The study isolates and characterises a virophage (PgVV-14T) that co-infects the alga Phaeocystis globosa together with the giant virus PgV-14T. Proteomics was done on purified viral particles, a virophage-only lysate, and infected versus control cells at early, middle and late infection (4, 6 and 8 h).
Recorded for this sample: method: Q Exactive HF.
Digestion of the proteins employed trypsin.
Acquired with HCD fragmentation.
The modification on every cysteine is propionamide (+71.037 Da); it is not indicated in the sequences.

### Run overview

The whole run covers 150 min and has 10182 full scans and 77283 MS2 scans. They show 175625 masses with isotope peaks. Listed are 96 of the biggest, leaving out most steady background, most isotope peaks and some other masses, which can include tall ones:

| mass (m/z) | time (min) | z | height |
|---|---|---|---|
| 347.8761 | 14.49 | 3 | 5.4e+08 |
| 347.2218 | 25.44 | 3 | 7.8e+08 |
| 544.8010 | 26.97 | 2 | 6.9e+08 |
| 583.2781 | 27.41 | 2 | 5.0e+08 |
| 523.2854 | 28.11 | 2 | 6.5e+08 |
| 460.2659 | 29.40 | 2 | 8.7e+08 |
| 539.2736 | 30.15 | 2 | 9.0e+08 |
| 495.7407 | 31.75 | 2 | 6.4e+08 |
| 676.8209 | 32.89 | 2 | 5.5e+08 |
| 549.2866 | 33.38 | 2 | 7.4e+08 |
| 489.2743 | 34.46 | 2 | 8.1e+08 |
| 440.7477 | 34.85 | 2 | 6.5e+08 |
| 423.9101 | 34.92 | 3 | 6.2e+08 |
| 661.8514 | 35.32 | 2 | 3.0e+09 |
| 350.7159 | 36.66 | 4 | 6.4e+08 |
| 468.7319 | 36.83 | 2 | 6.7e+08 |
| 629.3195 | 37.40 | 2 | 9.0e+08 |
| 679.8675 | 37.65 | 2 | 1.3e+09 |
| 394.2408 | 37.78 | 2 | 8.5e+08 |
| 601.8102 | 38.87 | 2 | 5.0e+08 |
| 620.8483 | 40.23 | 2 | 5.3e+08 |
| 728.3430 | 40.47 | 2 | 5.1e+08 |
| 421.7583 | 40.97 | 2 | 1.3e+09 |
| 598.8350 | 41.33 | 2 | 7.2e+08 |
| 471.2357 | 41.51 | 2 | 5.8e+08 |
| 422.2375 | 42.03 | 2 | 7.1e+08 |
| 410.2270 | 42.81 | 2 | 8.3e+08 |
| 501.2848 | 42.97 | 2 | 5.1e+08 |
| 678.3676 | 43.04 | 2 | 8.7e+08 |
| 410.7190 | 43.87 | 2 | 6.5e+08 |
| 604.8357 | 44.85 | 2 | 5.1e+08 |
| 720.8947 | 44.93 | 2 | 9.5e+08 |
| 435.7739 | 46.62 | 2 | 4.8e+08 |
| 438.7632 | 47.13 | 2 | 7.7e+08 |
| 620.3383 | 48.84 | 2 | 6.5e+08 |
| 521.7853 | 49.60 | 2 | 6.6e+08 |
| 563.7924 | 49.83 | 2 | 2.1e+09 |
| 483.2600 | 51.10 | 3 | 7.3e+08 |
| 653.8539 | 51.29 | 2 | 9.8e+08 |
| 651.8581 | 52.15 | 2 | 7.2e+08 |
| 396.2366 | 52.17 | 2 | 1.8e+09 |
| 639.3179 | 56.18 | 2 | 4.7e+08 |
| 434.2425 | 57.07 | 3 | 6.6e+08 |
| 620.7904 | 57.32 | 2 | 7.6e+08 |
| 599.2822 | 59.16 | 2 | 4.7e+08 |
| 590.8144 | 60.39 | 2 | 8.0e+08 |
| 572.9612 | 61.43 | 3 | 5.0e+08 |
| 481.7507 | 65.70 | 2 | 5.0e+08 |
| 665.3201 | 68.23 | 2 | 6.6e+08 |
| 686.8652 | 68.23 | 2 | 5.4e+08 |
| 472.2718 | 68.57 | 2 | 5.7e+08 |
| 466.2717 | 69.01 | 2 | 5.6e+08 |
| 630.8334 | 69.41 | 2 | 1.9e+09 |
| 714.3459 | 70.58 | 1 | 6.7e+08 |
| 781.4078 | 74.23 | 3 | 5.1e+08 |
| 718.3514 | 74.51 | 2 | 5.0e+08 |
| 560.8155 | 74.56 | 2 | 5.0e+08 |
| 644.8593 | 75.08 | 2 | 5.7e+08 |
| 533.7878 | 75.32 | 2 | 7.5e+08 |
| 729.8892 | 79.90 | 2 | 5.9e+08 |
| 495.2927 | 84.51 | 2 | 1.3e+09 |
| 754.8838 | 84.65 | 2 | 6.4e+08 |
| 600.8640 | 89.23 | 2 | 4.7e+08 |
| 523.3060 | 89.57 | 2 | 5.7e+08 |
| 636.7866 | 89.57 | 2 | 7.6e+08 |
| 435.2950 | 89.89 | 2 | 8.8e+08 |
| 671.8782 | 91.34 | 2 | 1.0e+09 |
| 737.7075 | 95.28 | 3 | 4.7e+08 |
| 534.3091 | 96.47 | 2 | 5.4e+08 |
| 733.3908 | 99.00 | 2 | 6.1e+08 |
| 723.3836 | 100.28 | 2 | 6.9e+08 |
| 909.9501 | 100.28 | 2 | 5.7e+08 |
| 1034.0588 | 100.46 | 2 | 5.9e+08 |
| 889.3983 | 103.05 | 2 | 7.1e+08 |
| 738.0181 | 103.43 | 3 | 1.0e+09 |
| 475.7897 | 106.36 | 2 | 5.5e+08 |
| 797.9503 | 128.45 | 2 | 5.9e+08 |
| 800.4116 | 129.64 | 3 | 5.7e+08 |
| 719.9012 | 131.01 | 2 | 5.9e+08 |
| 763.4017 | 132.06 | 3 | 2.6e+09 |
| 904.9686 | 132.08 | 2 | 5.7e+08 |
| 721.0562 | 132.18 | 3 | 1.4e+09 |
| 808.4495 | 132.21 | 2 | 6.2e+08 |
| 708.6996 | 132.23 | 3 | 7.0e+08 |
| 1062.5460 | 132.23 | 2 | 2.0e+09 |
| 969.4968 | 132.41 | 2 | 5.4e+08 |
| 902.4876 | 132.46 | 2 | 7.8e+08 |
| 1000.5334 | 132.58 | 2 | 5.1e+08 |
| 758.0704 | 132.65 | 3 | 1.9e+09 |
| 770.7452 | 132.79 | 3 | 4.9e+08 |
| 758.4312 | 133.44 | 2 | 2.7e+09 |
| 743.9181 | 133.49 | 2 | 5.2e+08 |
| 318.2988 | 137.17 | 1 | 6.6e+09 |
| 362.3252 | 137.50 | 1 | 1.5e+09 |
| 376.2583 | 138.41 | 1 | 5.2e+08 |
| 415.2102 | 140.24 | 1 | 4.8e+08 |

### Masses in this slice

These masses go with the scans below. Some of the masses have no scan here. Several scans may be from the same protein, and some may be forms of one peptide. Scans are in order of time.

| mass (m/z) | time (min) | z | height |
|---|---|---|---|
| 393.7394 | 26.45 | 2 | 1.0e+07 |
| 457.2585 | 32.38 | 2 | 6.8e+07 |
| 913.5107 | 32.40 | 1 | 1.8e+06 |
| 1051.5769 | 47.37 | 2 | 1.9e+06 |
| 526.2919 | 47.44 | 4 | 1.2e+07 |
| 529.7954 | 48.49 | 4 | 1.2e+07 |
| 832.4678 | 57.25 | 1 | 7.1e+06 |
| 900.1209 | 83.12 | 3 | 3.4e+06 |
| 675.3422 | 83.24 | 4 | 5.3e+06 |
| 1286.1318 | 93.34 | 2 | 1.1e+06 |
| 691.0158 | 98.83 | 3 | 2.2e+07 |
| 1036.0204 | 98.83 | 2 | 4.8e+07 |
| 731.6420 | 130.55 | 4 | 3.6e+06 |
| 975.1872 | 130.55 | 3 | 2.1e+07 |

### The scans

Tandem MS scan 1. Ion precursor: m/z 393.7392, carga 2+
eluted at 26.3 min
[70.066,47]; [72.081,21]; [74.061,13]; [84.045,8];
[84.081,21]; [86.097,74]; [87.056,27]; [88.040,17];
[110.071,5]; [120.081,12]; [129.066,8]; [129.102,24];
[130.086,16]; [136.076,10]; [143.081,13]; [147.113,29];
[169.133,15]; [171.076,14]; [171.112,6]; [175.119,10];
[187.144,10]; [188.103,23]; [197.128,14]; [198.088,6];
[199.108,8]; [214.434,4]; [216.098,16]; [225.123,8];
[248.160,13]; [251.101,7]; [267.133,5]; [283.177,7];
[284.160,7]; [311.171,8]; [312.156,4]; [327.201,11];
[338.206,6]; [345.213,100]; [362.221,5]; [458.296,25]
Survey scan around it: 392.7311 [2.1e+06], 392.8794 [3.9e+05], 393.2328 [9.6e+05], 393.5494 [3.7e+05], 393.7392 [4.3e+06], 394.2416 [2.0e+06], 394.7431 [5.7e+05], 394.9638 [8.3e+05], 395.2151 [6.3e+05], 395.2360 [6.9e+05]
ID: NTIIPTK
Assignment confidence: 99%
What each peak is:
- imm(P), 70.066
- imm(T), 74.061
- imm(K-NH3), 84.081
- imm(L/I), 86.097
- a1, 87.056
- y1-H2O, 129.102
- y1-NH3, 130.086
- y1, 147.113
- int PT-CO, 171.112
- a2, 188.103
- b2-H2O, 198.088
- int PT, 199.108
- b2, 216.098
- y2, 248.160
- b3-H2O, 311.171
- b3-NH3, 312.156
- y3-H2O, 327.201
- y3, 345.213
- y4, 458.296

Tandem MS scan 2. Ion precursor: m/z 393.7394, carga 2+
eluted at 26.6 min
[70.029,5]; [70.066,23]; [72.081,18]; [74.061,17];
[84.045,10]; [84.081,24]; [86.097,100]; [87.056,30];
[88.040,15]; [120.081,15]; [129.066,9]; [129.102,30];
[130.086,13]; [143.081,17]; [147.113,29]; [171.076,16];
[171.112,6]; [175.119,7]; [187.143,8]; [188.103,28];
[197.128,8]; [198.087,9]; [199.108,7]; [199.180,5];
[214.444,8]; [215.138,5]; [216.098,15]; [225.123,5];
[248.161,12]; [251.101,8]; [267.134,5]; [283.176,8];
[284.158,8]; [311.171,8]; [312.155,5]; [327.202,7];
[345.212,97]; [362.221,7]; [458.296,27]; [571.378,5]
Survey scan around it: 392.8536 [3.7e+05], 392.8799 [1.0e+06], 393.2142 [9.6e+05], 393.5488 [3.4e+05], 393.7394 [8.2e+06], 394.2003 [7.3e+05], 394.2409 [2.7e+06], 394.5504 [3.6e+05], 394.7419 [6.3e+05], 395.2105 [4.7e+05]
The same precursor as scan 1 and at about the same time. Recurring here: that scan's b2, y1, y2, y3 and y4.
ID: NTIIPTK
Assignment confidence: 98%
What each peak is:
- imm(P), 70.066
- imm(T), 74.061
- imm(K-NH3), 84.081
- imm(L/I), 86.097
- a1, 87.056
- y1-H2O, 129.102
- y1-NH3, 130.086
- y1, 147.113
- int PT-CO, 171.112
- int TI-CO, 187.143
- a2, 188.103
- int TI-H2O, 197.128
- b2-H2O, 198.087
- int PT, 199.108
- int TI, 215.138
- b2, 216.098
- y2, 248.161
- b3-H2O, 311.171
- b3-NH3, 312.155
- y3-H2O, 327.202
- y3, 345.212
- y4, 458.296
- y5, 571.378

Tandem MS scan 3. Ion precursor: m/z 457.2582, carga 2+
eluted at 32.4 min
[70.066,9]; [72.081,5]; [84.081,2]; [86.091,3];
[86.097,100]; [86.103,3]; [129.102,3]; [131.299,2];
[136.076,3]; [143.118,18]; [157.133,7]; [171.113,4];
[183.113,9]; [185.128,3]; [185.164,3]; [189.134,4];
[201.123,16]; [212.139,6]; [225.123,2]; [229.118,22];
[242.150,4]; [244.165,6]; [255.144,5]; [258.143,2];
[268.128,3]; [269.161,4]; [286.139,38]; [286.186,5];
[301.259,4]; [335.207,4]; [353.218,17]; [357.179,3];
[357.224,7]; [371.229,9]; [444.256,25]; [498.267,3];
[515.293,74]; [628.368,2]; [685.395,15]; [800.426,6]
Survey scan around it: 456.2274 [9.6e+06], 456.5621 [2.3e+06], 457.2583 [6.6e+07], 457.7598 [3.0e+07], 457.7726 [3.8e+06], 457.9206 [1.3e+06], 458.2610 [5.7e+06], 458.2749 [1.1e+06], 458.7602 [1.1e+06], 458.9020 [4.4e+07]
ID: LDGIASAPR[Methyl]
Assignment confidence: 90%
What each peak is:
- imm(P), 70.066
- imm(L/I), 86.097
- int GI-CO, 143.118
- int IA-CO, 157.133
- int GI, 171.113
- int IA, 185.128
- y1, 189.134
- a2, 201.123
- b2, 229.118
- int GIA, 242.150
- a3, 258.143
- b3-H2O, 268.128
- y2-NH3, 269.161
- b3, 286.139
- y2, 286.186
- int DGIA, 357.179
- y3, 357.224
- y4, 444.256
- y5-NH3, 498.267
- y5, 515.293
- y7, 685.395
- y8, 800.426

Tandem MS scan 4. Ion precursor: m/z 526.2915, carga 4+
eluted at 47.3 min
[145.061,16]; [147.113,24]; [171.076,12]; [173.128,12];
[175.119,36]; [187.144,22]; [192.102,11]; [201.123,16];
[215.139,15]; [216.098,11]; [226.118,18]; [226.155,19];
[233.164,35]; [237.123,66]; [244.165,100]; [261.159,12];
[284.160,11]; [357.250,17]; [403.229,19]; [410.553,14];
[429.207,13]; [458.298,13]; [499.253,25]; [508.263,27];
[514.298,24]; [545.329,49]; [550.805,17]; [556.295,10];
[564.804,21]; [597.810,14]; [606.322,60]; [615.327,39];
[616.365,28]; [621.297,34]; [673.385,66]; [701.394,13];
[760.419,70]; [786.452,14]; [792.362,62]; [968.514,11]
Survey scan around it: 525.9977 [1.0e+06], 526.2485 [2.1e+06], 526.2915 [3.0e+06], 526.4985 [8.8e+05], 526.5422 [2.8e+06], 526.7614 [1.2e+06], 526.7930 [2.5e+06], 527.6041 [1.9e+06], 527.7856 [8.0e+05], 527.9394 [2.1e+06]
ID: D[Methyl]KATNKQQSITISGASTLPK
Assignment confidence: 35%
Alternatives: DKATNK[Methyl]QQSITISGASTLPK (confidence 30%); DK[Methyl]ATNKQQSITISGASTLPK (confidence 15%)
What each peak is (first sequence):
- int SG, 145.061
- y1, 147.113
- int SI-CO, 173.128
- int IT-CO, 187.144
- int SI, 201.123
- int IT, 215.139
- int TN, 216.098
- y2-H2O, 226.155
- y2, 244.165
- y3, 357.250
- b11+++, 410.553
- y4, 458.298
- b9-H2O++, 499.253
- b9++, 508.263
- y5, 545.329
- b10-NH3++, 556.295
- b10++, 564.804
- b11-H2O++, 606.322
- b11++, 615.327
- y6, 616.365
- y7, 673.385
- y8, 760.419

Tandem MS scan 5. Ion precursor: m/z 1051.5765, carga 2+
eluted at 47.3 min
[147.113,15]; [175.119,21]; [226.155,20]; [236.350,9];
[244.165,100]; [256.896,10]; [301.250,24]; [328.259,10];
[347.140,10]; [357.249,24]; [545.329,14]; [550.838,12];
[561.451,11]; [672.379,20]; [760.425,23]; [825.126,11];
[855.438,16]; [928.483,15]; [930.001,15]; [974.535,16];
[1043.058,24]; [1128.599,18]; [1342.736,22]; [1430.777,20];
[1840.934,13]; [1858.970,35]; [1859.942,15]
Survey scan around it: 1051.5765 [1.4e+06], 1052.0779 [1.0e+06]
ID: unassigned

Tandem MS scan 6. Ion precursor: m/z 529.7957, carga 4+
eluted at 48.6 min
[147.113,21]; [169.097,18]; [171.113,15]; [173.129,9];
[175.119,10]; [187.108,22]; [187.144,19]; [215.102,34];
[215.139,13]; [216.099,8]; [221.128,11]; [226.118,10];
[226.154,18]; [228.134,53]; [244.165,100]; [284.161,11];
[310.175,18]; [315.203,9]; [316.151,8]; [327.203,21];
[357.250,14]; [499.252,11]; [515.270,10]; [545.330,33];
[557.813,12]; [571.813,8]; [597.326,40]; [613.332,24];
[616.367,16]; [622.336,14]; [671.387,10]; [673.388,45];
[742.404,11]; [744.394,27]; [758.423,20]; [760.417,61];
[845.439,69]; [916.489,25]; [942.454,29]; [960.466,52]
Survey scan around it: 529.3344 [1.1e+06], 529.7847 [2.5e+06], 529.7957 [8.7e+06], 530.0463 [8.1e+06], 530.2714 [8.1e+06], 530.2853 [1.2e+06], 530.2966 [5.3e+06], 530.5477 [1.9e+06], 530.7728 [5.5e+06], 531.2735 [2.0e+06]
ID: unidentified

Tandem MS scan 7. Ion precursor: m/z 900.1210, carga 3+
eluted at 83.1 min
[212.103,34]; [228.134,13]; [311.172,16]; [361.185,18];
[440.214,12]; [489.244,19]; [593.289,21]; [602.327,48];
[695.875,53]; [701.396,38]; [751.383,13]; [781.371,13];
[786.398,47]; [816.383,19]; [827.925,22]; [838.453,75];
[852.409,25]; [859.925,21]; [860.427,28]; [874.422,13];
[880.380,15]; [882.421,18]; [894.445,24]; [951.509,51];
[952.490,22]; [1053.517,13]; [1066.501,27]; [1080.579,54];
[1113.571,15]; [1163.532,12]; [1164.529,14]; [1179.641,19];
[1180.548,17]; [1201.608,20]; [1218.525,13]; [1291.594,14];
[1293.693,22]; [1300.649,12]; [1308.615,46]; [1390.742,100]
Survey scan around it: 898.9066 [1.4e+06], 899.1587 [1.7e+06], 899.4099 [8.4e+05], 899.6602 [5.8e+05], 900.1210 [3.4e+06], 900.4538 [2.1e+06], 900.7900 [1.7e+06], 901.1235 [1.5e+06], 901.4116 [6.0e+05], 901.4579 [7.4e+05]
ID: KSETFSTAVDNQPNVEIHVLQGER
Assignment confidence: 99%
What each peak is:
- int PN, 212.103
- int PNV, 311.172
- y3, 361.185
- int PNVE, 440.214
- y4, 489.244
- b5, 593.289
- y5, 602.327
- y12++, 695.875
- y6, 701.396
- y13-NH3++, 751.383
- b7, 781.371
- y7, 838.453
- b8, 852.409
- b16++, 874.422
- precursor-NH3+++, 894.445
- y19++, 1053.517
- b10, 1066.501
- y9, 1080.579
- b11-NH3, 1163.532
- b11-NH3 13C, 1164.529
- y10, 1179.641
- b11, 1180.548
- b12-NH3, 1291.594
- y11, 1293.693
- b12, 1308.615
- y12, 1390.742

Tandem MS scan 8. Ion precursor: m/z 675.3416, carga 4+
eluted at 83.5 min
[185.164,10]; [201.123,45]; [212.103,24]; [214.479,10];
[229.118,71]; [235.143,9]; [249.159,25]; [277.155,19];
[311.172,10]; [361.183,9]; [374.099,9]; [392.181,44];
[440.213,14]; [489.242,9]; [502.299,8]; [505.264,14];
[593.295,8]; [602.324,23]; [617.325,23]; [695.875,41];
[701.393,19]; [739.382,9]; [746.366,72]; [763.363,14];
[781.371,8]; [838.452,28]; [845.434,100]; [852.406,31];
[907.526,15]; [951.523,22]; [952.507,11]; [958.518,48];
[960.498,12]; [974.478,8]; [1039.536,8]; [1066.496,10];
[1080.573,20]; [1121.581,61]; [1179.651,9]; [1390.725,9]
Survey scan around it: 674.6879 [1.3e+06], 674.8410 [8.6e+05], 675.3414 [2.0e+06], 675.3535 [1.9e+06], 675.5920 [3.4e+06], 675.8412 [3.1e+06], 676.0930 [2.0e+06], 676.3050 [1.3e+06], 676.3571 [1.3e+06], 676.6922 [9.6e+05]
The same neutral mass as scan 7, in a different charge state and at about the same time. Shared peaks include scan 7's y4, y5, y6, y7, y9, y10, y12 and y12++.
ID: KSETFSTAVDNQPNVEIHVLQGER
Assignment confidence: 99%
What each peak is:
- int PNV, 311.172
- y3, 361.183
- int PNVE, 440.213
- y4, 489.242
- b5, 593.295
- y5, 602.324
- y12++, 695.875
- y6, 701.393
- b7-H2O, 763.363
- b7, 781.371
- y7, 838.452
- b8, 852.406
- y8, 951.523
- b10, 1066.496
- y9, 1080.573
- y10, 1179.651
- y12, 1390.725

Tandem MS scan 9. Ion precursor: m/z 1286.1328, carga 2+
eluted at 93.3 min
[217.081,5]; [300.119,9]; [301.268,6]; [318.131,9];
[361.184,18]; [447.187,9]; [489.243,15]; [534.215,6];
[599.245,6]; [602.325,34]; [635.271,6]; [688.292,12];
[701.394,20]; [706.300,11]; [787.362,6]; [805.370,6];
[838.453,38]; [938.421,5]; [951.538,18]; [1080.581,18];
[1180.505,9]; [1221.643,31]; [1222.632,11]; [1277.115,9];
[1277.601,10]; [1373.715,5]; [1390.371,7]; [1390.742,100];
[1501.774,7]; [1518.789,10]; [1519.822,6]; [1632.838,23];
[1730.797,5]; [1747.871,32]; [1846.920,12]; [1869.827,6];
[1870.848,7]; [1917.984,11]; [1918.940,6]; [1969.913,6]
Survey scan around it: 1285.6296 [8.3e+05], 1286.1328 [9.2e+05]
ID: SETFSTAVDNQPNVEIHVLQGER with an M+1 precursor
Assignment confidence: 99%
What each peak is:
- b2, 217.081
- b3-H2O, 300.119
- b3, 318.131
- y3, 361.184
- b4-H2O, 447.187
- y4, 489.243
- b5-H2O, 534.215
- y5, 602.325
- b6-H2O, 635.271
- y6, 701.394
- b7-H2O, 706.300
- b8-H2O, 805.370
- y7, 838.453
- b9, 938.421
- y8, 951.538
- y9, 1080.581
- b11, 1180.505
- precursor-NH3++, 1277.115
- y12-NH3, 1373.715
- y12, 1390.742
- y13-NH3, 1501.774
- y13, 1518.789
- y14, 1632.838
- y15, 1747.871
- y16, 1846.920
- b17, 1869.827
- y17, 1917.984

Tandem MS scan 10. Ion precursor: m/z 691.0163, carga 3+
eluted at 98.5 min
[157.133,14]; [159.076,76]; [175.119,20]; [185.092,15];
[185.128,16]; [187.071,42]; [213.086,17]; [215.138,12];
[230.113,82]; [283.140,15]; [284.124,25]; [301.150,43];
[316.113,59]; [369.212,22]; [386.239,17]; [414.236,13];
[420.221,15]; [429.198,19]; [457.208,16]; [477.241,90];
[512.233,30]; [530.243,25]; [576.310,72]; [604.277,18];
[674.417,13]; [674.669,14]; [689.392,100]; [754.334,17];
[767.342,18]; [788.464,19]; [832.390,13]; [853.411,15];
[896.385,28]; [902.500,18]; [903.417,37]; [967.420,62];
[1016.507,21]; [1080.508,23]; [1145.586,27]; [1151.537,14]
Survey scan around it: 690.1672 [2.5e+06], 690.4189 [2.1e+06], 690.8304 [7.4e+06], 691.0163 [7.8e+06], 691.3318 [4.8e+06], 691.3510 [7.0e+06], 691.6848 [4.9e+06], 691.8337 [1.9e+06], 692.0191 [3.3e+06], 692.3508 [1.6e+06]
ID: DAELTPDAIDQNVLVGGSTR
Assignment confidence: 99%
What each peak is:
- int AI-CO, 157.133
- a2, 159.076
- y1, 175.119
- int PD-CO, 185.092
- int AI, 185.128
- b2, 187.071
- int PD, 213.086
- int LT, 215.138
- int PDA, 284.124
- int VGGS, 301.150
- b3, 316.113
- y4, 420.221
- b4, 429.198
- y5, 477.241
- b5-H2O, 512.233
- b5, 530.243
- y6, 576.310
- y7, 689.392
- y8, 788.464
- y9, 902.500
- y11, 1145.586

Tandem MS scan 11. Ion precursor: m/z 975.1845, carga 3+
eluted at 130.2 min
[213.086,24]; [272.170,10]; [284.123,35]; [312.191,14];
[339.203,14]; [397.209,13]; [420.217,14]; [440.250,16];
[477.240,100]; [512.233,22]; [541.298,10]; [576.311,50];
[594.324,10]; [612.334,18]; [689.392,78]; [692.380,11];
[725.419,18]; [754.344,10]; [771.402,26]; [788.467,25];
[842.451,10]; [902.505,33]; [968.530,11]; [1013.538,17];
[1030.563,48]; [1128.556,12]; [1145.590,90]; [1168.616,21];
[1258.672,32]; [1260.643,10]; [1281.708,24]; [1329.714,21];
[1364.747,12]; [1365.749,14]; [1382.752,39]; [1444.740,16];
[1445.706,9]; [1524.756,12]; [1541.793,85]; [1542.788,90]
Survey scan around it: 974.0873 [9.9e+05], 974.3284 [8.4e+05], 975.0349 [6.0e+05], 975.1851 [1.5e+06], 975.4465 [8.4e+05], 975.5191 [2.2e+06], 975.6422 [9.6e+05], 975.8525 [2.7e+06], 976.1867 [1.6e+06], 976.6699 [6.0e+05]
Relative to scan 10, the neutral mass is about 852.50 Da heavier. Shared peaks include that scan's y4, y5, y6, y7, y8, y9 and y11. Moved by the same mass: that scan's b3 to 1168.616 (b11 here), b4 to 1281.708 (b12 here), b5 to 1382.752 (b13 here).
ID: TPIQTALKDAELTPDAIDQNVLVGGSTR
Assignment confidence: 99%
What each peak is:
- int PD, 213.086
- int PDA, 284.123
- b3, 312.191
- int PIQ, 339.203
- int PDAI, 397.209
- y4, 420.217
- b4, 440.250
- y5, 477.240
- int PDAID, 512.233
- b5, 541.298
- y6, 576.311
- b6-H2O, 594.324
- b6, 612.334
- y7, 689.392
- b7, 725.419
- y15++, 771.402
- y8, 788.467
- y9, 902.505
- y10-NH3, 1013.538
- y10, 1030.563
- y11-NH3, 1128.556
- y11, 1145.590
- b11, 1168.616
- y12, 1258.672
- b12, 1281.708
- y13, 1329.714
- b13-H2O, 1364.747
- b13-H2O 13C, 1365.749
- b13, 1382.752
- y14, 1444.740
- y15-NH3, 1524.756
- y15, 1541.793
- y15 13C, 1542.788

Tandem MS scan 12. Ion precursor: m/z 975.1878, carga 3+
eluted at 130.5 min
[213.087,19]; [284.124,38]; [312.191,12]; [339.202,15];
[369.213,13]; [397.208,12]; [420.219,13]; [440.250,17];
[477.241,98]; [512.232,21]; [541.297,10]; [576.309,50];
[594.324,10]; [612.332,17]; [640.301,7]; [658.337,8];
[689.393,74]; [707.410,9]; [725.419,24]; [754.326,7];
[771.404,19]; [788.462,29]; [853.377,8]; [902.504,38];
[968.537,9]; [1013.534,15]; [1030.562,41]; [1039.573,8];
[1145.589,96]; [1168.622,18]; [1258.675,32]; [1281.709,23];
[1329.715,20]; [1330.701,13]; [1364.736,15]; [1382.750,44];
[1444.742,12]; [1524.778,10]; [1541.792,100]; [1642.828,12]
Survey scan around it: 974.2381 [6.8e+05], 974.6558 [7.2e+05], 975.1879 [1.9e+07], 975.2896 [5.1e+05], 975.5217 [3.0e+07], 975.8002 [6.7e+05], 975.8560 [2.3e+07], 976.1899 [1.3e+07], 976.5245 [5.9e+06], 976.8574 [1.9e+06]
Same precursor as scan 11 and at about the same time. Shared peaks include that scan's y9, y10, y11, y12, y13, y14, y15 and y15++.
ID: TPIQTALKDAELTPDAIDQNVLVGGSTR
Assignment confidence: 99%
What each peak is:
- int PD, 213.087
- int PDA, 284.124
- b3, 312.191
- int PIQ, 339.202
- int PDAI, 397.208
- y4, 420.219
- b4, 440.250
- y5, 477.241
- int PDAID, 512.232
- b5, 541.297
- y6, 576.309
- b6-H2O, 594.324
- b6, 612.332
- y7, 689.393
- b7-H2O, 707.410
- b7, 725.419
- y15++, 771.404
- y8, 788.462
- y9, 902.504
- b9, 968.537
- y10-NH3, 1013.534
- y10, 1030.562
- b10, 1039.573
- y11, 1145.589
- b11, 1168.622
- y12, 1258.675
- b12, 1281.709
- y13, 1329.715
- b13-H2O, 1364.736
- b13, 1382.750
- y14, 1444.742
- y15-NH3, 1524.778
- y15, 1541.792
- y16, 1642.828

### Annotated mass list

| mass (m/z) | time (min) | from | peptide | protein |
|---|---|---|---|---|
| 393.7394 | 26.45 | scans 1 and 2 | NTIIPTK | dnaK |
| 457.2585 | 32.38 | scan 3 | LDGIASAPR[Methyl] | dnaK |
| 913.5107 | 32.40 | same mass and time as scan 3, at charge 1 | LDGIASAPR[Methyl] | dnaK |
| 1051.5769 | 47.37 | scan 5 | not assigned | - |
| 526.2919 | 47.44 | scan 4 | D[Methyl]KATNKQQSITISGASTLPK (site uncertain) | dnaK |
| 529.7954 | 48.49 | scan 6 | not assigned | - |
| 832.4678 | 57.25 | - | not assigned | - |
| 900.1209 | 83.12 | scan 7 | KSETFSTAVDNQPNVEIHVLQGER | dnaK |
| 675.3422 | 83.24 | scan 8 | KSETFSTAVDNQPNVEIHVLQGER | dnaK |
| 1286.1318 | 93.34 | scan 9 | SETFSTAVDNQPNVEIHVLQGER with an M+1 precursor | dnaK |
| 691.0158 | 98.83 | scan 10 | DAELTPDAIDQNVLVGGSTR | dnaK |
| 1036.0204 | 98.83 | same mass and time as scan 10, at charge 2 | DAELTPDAIDQNVLVGGSTR | dnaK |
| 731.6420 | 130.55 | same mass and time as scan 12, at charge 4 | TPIQTALKDAELTPDAIDQNVLVGGSTR | dnaK |
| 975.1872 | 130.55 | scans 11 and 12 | TPIQTALKDAELTPDAIDQNVLVGGSTR | dnaK |

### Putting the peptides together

- Scans 1, 2, 3, 4, 7, 8, 9, 10, 11 and 12: 7 peptides of Chaperone protein DnaK (dnaK, R9ZRZ3, Phaeocystis globosa). These scans cover residues 312-339, 409-439, 453-461 and 484-503 of its 620 residues.